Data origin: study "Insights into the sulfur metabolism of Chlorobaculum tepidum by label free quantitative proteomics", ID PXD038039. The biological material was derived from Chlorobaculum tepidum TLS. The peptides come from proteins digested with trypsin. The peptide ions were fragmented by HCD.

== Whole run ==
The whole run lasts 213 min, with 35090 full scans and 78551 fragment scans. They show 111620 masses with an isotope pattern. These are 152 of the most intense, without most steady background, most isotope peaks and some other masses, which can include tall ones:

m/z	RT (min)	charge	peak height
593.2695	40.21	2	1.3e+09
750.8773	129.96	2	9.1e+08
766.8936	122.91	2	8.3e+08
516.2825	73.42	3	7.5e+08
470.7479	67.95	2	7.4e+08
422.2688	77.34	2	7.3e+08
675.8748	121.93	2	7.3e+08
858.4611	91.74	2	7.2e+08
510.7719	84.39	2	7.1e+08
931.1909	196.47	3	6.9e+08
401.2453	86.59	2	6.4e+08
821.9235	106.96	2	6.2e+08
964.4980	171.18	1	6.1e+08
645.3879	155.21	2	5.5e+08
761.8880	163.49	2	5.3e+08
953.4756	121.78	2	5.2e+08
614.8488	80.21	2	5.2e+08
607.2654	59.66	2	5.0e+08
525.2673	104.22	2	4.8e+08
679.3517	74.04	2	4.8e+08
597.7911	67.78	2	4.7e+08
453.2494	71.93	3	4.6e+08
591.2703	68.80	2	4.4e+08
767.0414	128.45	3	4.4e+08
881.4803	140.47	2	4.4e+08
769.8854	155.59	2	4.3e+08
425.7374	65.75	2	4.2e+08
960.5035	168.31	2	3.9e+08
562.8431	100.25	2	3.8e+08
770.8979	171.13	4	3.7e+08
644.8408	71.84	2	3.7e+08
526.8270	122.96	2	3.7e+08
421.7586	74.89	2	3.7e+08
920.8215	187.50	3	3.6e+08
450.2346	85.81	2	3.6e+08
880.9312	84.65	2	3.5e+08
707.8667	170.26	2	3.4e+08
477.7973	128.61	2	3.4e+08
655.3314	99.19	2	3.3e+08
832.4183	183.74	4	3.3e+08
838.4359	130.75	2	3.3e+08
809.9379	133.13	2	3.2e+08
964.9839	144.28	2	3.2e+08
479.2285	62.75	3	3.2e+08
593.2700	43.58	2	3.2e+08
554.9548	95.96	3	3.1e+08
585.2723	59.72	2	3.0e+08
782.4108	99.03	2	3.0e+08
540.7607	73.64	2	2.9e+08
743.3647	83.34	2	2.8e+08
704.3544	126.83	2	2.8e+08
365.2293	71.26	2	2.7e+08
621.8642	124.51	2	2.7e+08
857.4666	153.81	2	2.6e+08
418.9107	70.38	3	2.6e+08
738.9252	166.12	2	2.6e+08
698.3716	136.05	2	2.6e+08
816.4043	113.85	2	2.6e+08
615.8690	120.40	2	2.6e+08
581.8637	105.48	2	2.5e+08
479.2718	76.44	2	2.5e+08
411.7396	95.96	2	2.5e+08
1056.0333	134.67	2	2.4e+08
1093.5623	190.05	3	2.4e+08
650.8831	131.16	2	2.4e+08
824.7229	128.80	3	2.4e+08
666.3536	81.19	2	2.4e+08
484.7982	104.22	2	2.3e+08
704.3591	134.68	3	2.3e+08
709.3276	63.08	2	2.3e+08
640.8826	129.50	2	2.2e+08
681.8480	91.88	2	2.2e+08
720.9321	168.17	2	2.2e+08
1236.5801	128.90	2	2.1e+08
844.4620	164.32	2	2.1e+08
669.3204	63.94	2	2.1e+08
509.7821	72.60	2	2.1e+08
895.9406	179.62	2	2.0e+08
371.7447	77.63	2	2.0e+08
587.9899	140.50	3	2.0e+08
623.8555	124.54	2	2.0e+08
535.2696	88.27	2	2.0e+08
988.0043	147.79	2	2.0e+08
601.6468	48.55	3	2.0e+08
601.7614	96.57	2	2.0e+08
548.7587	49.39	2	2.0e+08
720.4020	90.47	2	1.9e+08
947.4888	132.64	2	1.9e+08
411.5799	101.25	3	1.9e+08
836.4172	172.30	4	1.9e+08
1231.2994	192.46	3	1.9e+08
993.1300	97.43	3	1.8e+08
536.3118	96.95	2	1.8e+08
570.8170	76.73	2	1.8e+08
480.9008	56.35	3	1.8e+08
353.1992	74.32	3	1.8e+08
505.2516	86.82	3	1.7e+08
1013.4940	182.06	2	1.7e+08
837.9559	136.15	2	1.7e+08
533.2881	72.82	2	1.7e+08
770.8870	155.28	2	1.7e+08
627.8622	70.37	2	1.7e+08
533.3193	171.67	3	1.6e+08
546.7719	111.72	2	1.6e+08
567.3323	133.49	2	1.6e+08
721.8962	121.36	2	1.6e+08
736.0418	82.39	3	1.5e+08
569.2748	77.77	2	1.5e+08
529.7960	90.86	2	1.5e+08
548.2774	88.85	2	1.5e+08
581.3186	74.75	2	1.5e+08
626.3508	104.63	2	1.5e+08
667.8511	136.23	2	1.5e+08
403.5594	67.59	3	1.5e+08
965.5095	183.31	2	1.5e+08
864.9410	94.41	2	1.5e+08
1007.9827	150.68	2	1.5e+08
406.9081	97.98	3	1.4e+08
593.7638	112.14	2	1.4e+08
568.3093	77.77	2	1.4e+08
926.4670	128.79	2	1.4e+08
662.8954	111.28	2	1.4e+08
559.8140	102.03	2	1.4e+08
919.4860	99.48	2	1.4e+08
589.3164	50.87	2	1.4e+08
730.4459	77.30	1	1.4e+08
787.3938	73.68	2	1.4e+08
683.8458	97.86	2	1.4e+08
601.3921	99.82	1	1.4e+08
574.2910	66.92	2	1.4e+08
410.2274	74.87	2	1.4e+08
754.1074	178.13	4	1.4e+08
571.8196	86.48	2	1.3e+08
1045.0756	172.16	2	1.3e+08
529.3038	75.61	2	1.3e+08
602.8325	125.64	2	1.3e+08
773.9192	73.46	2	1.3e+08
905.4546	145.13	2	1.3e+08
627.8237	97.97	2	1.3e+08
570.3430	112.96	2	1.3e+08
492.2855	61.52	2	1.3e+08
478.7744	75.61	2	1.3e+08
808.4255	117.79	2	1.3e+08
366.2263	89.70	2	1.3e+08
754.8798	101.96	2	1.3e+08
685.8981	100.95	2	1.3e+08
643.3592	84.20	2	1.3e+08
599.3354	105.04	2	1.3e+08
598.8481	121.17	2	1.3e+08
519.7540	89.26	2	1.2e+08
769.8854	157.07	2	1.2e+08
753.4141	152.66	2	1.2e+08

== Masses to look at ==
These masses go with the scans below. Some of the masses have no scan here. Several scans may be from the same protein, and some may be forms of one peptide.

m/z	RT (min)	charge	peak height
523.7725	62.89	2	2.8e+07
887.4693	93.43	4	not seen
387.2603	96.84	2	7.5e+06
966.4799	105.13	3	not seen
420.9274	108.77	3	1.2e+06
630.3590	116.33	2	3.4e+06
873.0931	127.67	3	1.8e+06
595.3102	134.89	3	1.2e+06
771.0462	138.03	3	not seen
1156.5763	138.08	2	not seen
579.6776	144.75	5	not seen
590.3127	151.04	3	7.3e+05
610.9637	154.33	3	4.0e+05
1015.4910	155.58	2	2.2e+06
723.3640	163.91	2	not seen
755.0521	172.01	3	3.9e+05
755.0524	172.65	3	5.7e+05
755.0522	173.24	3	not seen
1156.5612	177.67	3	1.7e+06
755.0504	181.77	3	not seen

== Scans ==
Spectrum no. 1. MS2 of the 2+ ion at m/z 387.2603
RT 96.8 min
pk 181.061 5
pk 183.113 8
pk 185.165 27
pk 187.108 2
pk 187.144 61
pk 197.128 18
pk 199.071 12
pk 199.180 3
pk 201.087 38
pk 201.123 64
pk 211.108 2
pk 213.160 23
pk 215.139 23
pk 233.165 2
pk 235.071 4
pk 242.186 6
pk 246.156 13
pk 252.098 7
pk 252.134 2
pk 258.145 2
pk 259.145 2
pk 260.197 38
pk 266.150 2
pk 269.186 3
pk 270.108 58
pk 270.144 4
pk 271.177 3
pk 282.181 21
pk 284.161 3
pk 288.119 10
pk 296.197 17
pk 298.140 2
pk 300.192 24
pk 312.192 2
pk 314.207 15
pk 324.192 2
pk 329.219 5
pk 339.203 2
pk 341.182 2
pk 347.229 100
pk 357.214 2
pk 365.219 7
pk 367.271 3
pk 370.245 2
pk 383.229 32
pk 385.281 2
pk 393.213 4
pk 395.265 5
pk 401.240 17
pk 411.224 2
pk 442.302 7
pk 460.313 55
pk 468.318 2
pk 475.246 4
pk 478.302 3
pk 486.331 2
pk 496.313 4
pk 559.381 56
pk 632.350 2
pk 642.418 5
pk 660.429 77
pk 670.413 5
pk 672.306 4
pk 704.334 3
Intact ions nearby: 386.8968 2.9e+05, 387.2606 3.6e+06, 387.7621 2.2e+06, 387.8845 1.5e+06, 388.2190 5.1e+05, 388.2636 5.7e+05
Best candidate: ITVISLK
Probability: 99%
Peak assignments: internal TV-H2O 183.113; internal VI-CO 185.165; a2 187.144; b2-H2O 197.128; internal TV 201.123; internal VI 213.160; b2 215.139; y2-H2O 242.186; y2 260.197; internal VIS-H2O 282.181; b3-H2O 296.197; internal VIS 300.192; b3 314.207; y3-H2O 329.219; y3 347.229; internal TVIS 401.240; y4-H2O 442.302; y4 460.313; b5-H2O 496.313; y5 559.381; y6-H2O 642.418; y6 660.429

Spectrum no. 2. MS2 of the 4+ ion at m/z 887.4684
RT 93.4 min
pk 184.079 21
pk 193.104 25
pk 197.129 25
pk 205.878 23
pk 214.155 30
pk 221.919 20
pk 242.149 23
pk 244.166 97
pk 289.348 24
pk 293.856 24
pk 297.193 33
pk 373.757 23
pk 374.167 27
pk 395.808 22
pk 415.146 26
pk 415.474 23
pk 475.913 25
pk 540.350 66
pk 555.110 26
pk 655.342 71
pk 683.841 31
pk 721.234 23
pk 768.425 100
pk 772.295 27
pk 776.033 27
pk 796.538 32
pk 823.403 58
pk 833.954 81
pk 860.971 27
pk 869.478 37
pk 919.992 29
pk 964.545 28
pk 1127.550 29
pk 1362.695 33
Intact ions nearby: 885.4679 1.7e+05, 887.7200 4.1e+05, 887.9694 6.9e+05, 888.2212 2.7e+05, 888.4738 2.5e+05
Best candidate: APISSQAIPVATNGAQTTTAPDSDVEEVKKPAKPK
Probability: 90%
Peak assignments: internal PV 197.129; y2 244.166; internal KPA 297.193; internal SSQA 374.167; internal PDSD 415.146; y5 540.350; b7 655.342; b8 768.425; y7 796.538; y15 2+ 833.954; y16 2+ 869.478; y17 2+ 919.992; b10 964.545

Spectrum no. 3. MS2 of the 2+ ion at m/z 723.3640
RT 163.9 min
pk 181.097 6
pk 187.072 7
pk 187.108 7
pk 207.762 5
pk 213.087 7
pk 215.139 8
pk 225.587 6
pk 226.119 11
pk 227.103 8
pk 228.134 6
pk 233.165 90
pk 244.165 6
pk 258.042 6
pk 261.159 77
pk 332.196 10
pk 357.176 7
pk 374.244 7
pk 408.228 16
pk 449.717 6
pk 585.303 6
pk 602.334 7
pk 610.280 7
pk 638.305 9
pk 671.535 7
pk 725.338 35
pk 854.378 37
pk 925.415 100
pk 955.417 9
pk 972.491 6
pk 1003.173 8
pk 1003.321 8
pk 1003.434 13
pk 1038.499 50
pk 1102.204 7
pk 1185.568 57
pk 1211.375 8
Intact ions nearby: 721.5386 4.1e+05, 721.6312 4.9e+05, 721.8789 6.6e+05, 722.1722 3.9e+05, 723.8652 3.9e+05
Best candidate: FLFLAESYWNR
Probability: 99%
Peak assignments: a2 233.165; b2 261.159; internal FLA 332.196; internal LFL 374.244; b3 408.228; y4 638.305; y5 725.338; y6 854.378; y7 925.415; y8 1038.499; y9 1185.568

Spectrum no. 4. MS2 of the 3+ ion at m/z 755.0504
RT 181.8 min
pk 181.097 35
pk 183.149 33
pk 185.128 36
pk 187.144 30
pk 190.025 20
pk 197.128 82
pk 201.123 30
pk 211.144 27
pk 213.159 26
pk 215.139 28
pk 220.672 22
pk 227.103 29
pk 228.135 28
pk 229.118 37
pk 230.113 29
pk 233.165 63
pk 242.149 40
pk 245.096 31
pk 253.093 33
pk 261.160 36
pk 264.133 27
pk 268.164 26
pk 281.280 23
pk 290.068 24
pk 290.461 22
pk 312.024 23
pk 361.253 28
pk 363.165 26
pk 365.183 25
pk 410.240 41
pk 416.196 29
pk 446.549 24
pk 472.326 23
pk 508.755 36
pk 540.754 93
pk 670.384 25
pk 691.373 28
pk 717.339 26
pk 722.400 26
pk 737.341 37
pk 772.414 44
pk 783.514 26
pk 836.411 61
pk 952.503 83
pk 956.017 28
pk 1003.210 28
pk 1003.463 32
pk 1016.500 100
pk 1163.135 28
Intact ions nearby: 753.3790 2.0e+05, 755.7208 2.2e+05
Best candidate: LAGLLNNMVASVPM(ox)VMNAVM(ox)R
Probability: 50%
Close rivals: LAGLLNNMVASVPM(ox)VM(ox)NAVMR (35%)
Peak assignments (first sequence): b2 185.128; b3 242.149; y9-CH4SO 2+ 508.755; y9 2+ 540.754; y6 737.341; y7-CH4SO 772.414; y7 836.411; y9-CH4SO 1016.500

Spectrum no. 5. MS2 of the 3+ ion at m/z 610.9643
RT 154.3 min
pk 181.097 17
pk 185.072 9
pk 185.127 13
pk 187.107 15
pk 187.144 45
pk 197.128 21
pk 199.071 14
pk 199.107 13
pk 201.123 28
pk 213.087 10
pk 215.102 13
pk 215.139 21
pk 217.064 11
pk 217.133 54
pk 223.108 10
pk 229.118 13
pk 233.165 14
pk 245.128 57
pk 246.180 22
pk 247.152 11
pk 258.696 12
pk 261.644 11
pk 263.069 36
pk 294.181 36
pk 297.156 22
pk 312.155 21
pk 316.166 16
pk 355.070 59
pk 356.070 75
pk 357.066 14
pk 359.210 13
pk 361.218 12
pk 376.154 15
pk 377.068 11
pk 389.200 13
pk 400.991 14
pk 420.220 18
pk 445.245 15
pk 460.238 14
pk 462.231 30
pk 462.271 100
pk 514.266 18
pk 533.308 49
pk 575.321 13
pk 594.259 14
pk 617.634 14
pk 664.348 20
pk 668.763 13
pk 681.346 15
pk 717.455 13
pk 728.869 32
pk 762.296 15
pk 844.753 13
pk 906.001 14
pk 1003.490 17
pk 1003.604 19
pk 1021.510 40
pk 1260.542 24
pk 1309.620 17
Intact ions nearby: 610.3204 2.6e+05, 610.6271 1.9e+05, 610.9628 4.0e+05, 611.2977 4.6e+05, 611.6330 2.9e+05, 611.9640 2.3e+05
Best candidate: M(ox)DLSSFLPFRDEMVK
Probability: 90%
Peak assignments: b2-CH4SO 199.071; y2 246.180; b2 263.069; b3-CH4SO 312.155; y3-H2O 359.210; b3 376.154; y6 2+ 389.200; y8-H2O 1003.490; y8 1021.510

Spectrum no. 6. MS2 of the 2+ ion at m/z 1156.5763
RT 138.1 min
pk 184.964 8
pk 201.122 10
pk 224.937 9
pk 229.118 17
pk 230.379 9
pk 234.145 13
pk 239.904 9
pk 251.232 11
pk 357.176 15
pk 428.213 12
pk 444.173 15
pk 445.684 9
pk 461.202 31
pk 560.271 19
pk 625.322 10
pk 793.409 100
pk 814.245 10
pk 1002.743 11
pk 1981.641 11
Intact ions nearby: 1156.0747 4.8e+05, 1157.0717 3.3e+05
Best candidate: DLQAEDIVSSPYSIPAYEVSK isolated at M+1
Probability: 90%
Peak assignments: a2 201.122; b2 229.118; y2 234.145; b3 357.176; b4 428.213; internal QAED 444.173; internal PAYE 461.202; internal PAYEV 560.271; y5 625.322; y7 793.409

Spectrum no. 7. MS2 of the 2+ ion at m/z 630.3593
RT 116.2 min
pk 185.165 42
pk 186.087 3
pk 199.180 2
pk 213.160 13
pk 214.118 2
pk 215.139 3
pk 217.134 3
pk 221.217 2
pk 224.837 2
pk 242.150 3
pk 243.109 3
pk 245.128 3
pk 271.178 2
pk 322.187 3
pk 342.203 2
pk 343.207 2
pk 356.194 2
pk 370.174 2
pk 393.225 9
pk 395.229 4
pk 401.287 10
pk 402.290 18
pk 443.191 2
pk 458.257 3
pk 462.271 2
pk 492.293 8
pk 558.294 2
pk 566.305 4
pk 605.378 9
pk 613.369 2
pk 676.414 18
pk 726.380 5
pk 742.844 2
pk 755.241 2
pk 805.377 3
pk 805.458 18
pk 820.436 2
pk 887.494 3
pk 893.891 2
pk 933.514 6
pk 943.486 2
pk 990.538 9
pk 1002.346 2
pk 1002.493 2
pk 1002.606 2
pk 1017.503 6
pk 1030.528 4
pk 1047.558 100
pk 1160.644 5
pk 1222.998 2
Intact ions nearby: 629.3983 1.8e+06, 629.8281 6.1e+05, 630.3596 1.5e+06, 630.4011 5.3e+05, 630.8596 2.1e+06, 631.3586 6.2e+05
Best candidate: VIGGQEALVAFR
Probability: 99%
Peak assignments: a2 185.165; internal GQ 186.087; b2 213.160; internal GGQ 243.109; y2 322.187; internal IGGQ 356.194; y3 393.225; y8-H2O 2+ 458.257; y4 492.293; y5 605.378; y6 676.414; y7 805.458; y8 933.514; y9 990.538; y10-NH3 1030.528; y10 1047.558; y11 1160.644

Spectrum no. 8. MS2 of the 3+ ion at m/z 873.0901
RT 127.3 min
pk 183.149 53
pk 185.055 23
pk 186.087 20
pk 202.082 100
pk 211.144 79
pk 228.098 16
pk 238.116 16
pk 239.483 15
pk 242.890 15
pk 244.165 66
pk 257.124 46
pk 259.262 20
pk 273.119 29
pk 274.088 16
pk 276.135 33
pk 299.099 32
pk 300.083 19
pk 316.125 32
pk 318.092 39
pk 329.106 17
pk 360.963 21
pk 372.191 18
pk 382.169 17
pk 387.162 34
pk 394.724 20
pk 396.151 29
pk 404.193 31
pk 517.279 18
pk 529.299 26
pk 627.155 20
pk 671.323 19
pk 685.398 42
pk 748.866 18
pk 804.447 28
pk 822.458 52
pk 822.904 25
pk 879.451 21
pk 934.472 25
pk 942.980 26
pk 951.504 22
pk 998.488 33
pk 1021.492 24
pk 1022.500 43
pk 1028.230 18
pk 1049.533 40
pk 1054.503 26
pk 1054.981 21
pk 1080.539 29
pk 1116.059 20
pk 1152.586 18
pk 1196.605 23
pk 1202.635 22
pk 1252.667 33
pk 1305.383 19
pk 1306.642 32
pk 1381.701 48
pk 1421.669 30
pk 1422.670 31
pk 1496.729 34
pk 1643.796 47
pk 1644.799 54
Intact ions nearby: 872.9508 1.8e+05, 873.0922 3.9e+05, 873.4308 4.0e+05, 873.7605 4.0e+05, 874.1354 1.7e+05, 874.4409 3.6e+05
Best candidate: NSNAAFQQLFDESTLEHRPSTPK
Probability: 99%
Peak assignments: b2-NH3 185.055; internal NA 186.087; b2 202.082; y2 244.165; internal QQ 257.124; internal SNA 273.119; internal FQ 276.135; b3-NH3 299.099; b3 316.125; b4 387.162; internal FQQ 404.193; internal FQQL 517.279; y5 529.299; y6 685.398; y13 2+ 748.866; y7-H2O 804.447; y7 822.458; y8-NH3 934.472; y16 2+ 942.980; y8 951.504; y17-NH3 2+ 998.488; y18 2+ 1080.539; y19 2+ 1116.059; y11 1252.667; y12 1381.701; y13 1496.729; y14 1643.796; y14 isotope 1644.799

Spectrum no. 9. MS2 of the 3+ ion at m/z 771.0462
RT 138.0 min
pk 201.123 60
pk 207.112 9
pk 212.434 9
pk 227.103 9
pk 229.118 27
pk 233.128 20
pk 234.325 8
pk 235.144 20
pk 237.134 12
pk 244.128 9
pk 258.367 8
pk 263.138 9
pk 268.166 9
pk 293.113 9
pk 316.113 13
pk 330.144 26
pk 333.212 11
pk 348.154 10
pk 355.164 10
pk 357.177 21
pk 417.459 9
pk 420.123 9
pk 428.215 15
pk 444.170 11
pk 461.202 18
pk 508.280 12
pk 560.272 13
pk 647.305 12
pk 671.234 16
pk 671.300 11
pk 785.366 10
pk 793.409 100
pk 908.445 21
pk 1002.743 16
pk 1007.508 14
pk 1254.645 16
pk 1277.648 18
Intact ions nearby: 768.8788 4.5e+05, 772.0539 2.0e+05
Best candidate: DLQAEDIVSSPYSIPAYEVSK
Probability: 90%
Peak assignments: a2 201.123; b2 229.118; internal AED 316.113; internal SPY-H2O 330.144; y3 333.212; internal SPY 348.154; b3 357.177; b4 428.215; internal QAED 444.170; internal PAYE 461.202; internal PAYEV 560.272; internal PAYEVS 647.305; b7 785.366; y7 793.409

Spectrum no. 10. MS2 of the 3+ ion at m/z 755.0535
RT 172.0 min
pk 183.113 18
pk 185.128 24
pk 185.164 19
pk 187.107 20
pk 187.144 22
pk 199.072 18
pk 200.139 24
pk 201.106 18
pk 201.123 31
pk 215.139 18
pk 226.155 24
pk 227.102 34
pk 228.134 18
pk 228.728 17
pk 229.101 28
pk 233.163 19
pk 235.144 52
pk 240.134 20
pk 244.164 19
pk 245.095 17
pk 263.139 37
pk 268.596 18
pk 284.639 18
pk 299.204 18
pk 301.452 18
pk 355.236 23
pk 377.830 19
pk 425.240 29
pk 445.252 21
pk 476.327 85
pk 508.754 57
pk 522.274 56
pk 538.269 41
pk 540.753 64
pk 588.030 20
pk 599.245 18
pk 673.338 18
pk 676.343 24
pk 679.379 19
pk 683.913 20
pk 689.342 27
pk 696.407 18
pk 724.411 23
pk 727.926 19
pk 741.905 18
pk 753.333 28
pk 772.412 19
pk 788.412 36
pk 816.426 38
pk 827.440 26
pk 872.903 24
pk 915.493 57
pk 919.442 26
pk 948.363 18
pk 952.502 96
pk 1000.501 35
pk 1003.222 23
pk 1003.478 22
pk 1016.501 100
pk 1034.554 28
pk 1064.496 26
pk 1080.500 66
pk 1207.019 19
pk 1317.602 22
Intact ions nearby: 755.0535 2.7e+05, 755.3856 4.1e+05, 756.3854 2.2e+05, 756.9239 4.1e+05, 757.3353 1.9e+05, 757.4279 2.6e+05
Best candidate: LAGLLNNMVASVPMVM(ox)NAVM(ox)R
Probability: 80%
Close rivals: LAGLLNNMVASVPM(ox)VM(ox)NAVMR (5%)
Peak assignments (first sequence): b2 185.128; b4 355.236; y9-CH4SO 2+ 508.754; y9 2+ 540.753; b7-NH3 679.379; y6-CH4SO 689.342; b7 696.407; y6 753.333; y7-CH4SO 788.412; b8 827.440; y9-CH4SO 1016.501; y9 1080.500

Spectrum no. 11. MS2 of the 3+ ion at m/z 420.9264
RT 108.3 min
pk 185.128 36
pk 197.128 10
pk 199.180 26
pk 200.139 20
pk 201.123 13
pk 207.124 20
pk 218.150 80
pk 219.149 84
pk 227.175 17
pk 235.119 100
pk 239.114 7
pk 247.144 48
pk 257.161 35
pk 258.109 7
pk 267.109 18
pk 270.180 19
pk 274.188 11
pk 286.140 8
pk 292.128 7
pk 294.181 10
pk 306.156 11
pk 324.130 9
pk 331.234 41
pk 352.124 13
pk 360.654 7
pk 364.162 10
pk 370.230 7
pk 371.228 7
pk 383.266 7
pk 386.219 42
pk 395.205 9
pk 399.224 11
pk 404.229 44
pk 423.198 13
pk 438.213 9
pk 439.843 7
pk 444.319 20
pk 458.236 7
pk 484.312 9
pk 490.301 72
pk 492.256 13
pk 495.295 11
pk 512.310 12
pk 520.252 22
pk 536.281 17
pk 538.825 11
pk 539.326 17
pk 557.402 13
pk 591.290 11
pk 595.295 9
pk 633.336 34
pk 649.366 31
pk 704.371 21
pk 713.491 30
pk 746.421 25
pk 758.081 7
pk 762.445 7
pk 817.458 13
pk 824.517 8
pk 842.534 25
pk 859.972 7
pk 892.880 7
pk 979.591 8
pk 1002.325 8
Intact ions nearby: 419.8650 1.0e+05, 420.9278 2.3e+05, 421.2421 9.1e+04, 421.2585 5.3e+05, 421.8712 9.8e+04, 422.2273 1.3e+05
Best candidate: LAPHEGVLLIAK
Probability: 99%
Peak assignments: b2 185.128; y2-H2O 200.139; y2-NH3 201.123; y2 218.150; internal GVL 270.180; internal EGV 286.140; internal APH 306.156; internal HEG 324.130; y3 331.234; internal PHE 364.162; internal GVLL 383.266; internal EGVL 399.224; internal HEGV 423.198; y4 444.319; y9 2+ 490.301; internal PHEGV 520.252; y10 2+ 538.825; y5 557.402; internal PHEGVL 633.336; b7 704.371; y7 713.491; b8 817.458; y8-H2O 824.517; y8 842.534; y9 979.591

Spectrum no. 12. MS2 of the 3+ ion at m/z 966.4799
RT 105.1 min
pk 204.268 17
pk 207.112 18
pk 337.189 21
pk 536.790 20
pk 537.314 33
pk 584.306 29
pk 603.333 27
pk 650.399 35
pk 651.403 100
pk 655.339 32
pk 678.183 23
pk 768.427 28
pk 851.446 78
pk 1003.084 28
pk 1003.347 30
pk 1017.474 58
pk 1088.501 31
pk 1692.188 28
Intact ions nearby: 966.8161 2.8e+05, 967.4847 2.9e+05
Best candidate: APISSQAIPVATNGAQTTTAPDSDVEEVK
Probability: 60%
Peak assignments: b6 584.306; y5 603.333; b7 655.339; b8 768.427; y9 1017.474; y10 1088.501

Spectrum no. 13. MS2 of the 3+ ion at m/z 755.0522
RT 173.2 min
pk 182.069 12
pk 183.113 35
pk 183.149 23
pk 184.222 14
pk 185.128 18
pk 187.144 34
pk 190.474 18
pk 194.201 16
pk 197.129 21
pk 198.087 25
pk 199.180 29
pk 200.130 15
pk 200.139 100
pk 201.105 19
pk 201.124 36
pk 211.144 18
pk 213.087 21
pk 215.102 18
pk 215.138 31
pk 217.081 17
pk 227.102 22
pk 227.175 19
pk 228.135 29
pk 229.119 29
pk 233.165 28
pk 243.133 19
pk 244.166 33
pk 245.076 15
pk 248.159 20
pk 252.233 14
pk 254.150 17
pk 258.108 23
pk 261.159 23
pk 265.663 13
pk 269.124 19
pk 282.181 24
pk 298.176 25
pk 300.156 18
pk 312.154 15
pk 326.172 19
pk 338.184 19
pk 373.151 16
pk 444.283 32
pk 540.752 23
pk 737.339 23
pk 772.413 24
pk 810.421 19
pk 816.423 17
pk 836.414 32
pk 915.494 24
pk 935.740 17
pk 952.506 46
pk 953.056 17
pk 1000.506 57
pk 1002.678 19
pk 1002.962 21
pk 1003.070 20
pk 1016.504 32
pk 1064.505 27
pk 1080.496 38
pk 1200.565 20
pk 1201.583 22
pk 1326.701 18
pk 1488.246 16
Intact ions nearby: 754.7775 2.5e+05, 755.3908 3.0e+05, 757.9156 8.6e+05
Best candidate: LAGLLNNMVASVPM(ox)VM(ox)NAVMR
Probability: 35%
Close rivals: LAGLLNNMVASVPM(ox)VMNAVM(ox)R (25%)
Peak assignments (first sequence): b2 185.128; y9 2+ 540.752; y6 737.339; y7-CH4SO 772.413; b8-NH3 810.421; y7 836.414; y9-CH4SO 1016.504; y9 1080.496

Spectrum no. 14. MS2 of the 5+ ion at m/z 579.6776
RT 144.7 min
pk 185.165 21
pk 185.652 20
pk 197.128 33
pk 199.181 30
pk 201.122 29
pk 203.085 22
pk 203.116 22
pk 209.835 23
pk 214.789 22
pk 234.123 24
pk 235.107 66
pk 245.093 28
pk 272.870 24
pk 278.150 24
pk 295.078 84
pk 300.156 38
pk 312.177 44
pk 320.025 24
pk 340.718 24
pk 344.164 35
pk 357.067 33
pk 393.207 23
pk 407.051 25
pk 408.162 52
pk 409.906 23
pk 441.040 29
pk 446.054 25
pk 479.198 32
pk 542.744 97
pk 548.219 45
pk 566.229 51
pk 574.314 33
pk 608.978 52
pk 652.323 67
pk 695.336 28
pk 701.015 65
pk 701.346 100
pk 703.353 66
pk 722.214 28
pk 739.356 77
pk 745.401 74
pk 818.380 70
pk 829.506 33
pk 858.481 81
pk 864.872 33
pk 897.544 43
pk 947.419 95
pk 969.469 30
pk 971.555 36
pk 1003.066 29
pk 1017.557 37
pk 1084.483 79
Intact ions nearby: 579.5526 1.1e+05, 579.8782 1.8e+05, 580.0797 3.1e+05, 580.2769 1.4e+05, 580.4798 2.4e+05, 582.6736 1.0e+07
Best candidate: M(ox)M(ox)LASLDFEFRPQIVHEDEYVHR
Probability: 99%
Peak assignments: internal SL 201.122; b2 295.078; y2 312.177; b3-CH4SO 344.164; b3 408.162; b4 479.198; y8 2+ 542.744; b5-H2O 548.219; b5 566.229; y4 574.314; y14 3+ 608.978; y16 3+ 701.015; y16 3+ isotope 701.346; y5 703.353; y17 3+ 739.356; y6 818.380; y7 947.419; y8 1084.483

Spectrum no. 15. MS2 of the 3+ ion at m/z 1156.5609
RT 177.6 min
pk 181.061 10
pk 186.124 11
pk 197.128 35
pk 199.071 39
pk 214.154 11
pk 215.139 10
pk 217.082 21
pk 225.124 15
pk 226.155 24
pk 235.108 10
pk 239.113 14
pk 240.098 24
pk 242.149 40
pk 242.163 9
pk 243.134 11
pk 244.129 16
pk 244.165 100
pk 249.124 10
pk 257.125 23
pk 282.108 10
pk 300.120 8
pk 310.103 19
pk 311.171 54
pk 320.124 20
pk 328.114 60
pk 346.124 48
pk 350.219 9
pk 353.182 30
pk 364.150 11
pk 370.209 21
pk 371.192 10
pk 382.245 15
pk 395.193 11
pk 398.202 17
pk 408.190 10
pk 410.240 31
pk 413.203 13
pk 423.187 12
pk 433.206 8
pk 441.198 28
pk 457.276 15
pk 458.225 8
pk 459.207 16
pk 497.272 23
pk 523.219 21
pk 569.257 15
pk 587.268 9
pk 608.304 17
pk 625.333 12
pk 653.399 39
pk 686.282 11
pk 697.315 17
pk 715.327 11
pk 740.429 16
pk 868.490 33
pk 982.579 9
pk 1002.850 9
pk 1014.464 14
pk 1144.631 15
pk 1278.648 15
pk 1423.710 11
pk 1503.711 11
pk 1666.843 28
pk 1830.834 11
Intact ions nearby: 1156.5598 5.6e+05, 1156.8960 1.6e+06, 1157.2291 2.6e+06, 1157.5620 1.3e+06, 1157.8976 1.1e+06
Best candidate: ESELQQLGFDFTYDKPFYDYLGASPVNVPK
Probability: 90%
Peak assignments: internal PV 197.128; b2-H2O 199.071; internal LQ-CO 214.154; internal EL-CO 215.139; b2 217.082; internal EL-H2O 225.124; y2-H2O 226.155; internal LQ 242.149; internal EL 243.134; internal DK 244.129; y2 244.165; internal FT 249.124; internal QQ 257.125; internal PVN 311.171; internal GFD 320.124; b3-H2O 328.114; b3 346.124; internal ELQ-H2O 353.182; internal DFT 364.150; internal LQQ 370.209; internal ELQ 371.192; internal SPVN 398.202; internal PFY 408.190; internal PVNV 410.240; internal LGFD 433.206; b4-H2O 441.198; y4 457.276; internal SELQ 458.225; b4 459.207; internal PFYD 523.219; b5-H2O 569.257; b5 587.268; y6 653.399; internal PFYDY 686.282; b6-H2O 697.315; b6 715.327; y7 740.429; y9 868.490; b17-H2O 2+ 1014.464; y11 1144.631; y15 1666.843

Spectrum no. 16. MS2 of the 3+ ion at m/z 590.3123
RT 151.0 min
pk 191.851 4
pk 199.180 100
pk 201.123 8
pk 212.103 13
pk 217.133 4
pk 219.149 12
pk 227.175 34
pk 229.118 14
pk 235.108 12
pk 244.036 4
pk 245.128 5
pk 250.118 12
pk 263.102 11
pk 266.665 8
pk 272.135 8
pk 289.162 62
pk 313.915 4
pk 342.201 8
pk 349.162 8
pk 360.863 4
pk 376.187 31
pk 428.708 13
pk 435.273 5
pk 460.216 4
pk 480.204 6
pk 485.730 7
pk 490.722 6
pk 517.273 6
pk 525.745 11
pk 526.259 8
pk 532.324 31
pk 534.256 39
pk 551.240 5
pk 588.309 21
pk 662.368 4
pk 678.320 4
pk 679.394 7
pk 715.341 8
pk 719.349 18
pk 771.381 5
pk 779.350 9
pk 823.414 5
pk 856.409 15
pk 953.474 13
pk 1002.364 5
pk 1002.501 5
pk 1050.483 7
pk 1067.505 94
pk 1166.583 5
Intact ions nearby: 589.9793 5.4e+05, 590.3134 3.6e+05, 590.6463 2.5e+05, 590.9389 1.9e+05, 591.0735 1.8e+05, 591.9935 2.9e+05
Best candidate: LILDFVPNHMALDNR isolated at M+1
Probability: 99%
Peak assignments: a2 199.180; internal LD-CO 201.123; internal PN 212.103; b2 227.175; internal LD 229.118; internal DF-CO 235.108; internal DF 263.102; y2-NH3 272.135; y2 289.162; internal ILD 342.201; internal PNH 349.162; internal LDF 376.187; y7 2+ 428.708; internal PNHM 480.204; y8 2+ 485.730; y4 517.273; y9-NH3 2+ 525.745; y9 2+ 534.256; internal PNHMA 551.240; y5 588.309; y6 719.349; y13 2+ 771.381; y7 856.409; y9-NH3 1050.483; y9 1067.505; y10 1166.583

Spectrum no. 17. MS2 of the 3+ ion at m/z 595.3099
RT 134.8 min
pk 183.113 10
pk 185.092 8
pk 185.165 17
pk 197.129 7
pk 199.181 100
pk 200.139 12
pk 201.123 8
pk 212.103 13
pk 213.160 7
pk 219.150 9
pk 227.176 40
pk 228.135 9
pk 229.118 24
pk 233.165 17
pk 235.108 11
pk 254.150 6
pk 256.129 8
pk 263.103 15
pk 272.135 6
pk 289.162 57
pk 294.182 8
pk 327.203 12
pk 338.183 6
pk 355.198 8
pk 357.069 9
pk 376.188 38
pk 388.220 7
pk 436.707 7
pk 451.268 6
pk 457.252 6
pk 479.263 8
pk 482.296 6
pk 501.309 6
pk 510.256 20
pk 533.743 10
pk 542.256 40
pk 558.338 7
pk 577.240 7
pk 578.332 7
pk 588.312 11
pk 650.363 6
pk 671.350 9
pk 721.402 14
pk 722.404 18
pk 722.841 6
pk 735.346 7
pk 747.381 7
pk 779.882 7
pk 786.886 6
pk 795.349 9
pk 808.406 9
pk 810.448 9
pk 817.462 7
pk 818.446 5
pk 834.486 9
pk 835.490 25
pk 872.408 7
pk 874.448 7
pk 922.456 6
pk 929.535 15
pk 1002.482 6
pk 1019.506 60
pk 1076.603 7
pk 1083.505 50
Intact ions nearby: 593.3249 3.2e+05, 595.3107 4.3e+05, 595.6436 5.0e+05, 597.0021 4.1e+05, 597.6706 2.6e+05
Best candidate: LILDFVPNHM(ox)ALDNR
Probability: 99%
Peak assignments: a2 199.181; b2 227.176; y2-NH3 272.135; y2 289.162; internal LDF 376.188; y7 2+ 436.707; y9-CH4SO 2+ 510.256; y9-NH3 2+ 533.743; y9 2+ 542.256; y5 588.312; y6-CH4SO 671.350; y12 2+ 722.841; y6 735.346; y7-CH4SO 808.406; y7 872.408; y8-CH4SO 922.456; y9-CH4SO 1019.506; y9 1083.505

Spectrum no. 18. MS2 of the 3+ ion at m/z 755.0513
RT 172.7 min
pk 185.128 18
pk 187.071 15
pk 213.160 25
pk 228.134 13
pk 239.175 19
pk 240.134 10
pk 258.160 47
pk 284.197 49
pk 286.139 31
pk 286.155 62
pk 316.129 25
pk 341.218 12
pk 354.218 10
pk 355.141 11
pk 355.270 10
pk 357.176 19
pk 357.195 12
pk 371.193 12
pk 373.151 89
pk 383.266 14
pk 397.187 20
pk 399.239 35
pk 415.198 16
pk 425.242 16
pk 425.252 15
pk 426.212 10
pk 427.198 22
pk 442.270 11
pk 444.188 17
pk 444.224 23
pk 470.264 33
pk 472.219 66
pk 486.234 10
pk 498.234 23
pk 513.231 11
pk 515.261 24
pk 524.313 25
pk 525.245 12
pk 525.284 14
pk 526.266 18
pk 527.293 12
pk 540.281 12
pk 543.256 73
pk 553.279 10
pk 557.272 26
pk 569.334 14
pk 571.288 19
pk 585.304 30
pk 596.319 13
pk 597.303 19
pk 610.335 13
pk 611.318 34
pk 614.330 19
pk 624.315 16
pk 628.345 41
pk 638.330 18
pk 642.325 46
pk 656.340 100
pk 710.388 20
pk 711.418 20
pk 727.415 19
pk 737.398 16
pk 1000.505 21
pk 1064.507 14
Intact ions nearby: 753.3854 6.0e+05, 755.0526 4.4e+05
Best candidate: LAGLLNNM(ox)VASVPMVM(ox)NAVMR
Probability: 30%
Close rivals: LAGLLNNM(ox)VASVPM(ox)VMNAVMR (15%); LAGLLNNM(ox)VASVPMVMNAVM(ox)R (10%)
Peak assignments (first sequence): b2 185.128; y9-CH4SO 1000.505; y9 1064.507

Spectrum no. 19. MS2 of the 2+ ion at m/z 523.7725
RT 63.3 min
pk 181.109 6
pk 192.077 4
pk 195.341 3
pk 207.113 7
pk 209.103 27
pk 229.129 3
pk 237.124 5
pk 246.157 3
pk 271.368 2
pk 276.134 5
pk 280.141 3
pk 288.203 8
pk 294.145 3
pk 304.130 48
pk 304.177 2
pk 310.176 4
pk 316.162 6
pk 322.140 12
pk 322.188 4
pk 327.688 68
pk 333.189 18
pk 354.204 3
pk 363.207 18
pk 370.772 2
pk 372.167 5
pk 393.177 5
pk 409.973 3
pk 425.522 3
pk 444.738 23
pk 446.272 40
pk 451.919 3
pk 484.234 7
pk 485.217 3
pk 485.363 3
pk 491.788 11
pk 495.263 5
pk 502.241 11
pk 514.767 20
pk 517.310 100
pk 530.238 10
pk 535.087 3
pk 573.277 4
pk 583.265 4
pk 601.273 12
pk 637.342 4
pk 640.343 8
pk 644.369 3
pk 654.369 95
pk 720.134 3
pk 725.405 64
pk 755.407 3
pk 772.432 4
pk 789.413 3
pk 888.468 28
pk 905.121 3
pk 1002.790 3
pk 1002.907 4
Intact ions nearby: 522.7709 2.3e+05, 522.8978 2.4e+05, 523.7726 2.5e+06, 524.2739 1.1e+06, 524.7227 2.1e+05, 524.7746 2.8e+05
Best candidate: YSAAIAASHR
Probability: 60%
Peak assignments: a3 294.145; b3-H2O 304.130; b3 322.140; y6 2+ 327.688; y7-H2O 2+ 354.204; y7 2+ 363.207; b4 393.177; prec-H2O 2+ 514.767; y6-NH3 637.342; y6 654.369; y7 725.405

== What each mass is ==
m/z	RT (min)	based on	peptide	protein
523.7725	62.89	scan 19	YSAAIAASHR (uncertain)	Alpha-amylase family protein (Q8KFI6), if the peptide is right
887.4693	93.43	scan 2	APISSQAIPVATNGAQTTTAPDSDVEEVKKPAKPK	Uncharacterized protein (Q8KD70)
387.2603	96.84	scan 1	ITVISLK	Uncharacterized protein (Q8KD70)
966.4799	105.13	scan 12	APISSQAIPVATNGAQTTTAPDSDVEEVK (uncertain)	Uncharacterized protein (Q8KD70), if the peptide is right
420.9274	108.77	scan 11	LAPHEGVLLIAK	Alpha-amylase family protein (Q8KFI6)
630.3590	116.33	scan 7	VIGGQEALVAFR	Alpha-amylase family protein (Q8KFI6)
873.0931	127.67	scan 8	NSNAAFQQLFDESTLEHRPSTPK	Uncharacterized protein (Q8KD70)
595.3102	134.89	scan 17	LILDFVPNHM(ox)ALDNR	Alpha-amylase family protein (Q8KFI6)
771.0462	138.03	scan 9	DLQAEDIVSSPYSIPAYEVSK	Alpha-amylase family protein (Q8KFI6)
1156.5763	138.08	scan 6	DLQAEDIVSSPYSIPAYEVSK isolated at M+1	Alpha-amylase family protein (Q8KFI6)
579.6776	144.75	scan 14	M(ox)M(ox)LASLDFEFRPQIVHEDEYVHR	Uncharacterized protein (Q8KD70)
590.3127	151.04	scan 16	LILDFVPNHMALDNR isolated at M+1	Alpha-amylase family protein (Q8KFI6)
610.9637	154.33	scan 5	M(ox)DLSSFLPFRDEMVK	Uncharacterized protein (Q8KD70)
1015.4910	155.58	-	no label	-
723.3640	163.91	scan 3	FLFLAESYWNR	Alpha-amylase family protein (Q8KFI6)
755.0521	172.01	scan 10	LAGLLNNMVASVPMVM(ox)NAVM(ox)R (site uncertain)	rplJ
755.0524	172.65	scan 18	LAGLLNNM(ox)VASVPMVM(ox)NAVMR (only a guess)	rplJ, if the peptide is right
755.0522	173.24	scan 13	LAGLLNNMVASVPM(ox)VM(ox)NAVMR (only a guess)	rplJ, if the peptide is right
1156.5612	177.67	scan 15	ESELQQLGFDFTYDKPFYDYLGASPVNVPK	Alpha-amylase family protein (Q8KFI6)
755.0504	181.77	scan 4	LAGLLNNMVASVPM(ox)VMNAVM(ox)R (site uncertain)	rplJ

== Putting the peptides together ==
- Scans 1, 2, 5, 8 and 14: 5 peptides of Uncharacterized protein (CT1184, Q8KD70). These scans cover residues 1-15, 134-156, 162-184 and 212-253 of its 256 residues. Scan 12 may belong here too.
- Scans 3, 6, 7, 9, 11, 15, 16 and 17: 6 peptides of Alpha-amylase family protein (CT0340, Q8KFI6). These scans cover residues 30-62, 72-86, 204-244 and 422-433 of its 435 residues. Scan 19 may belong here too.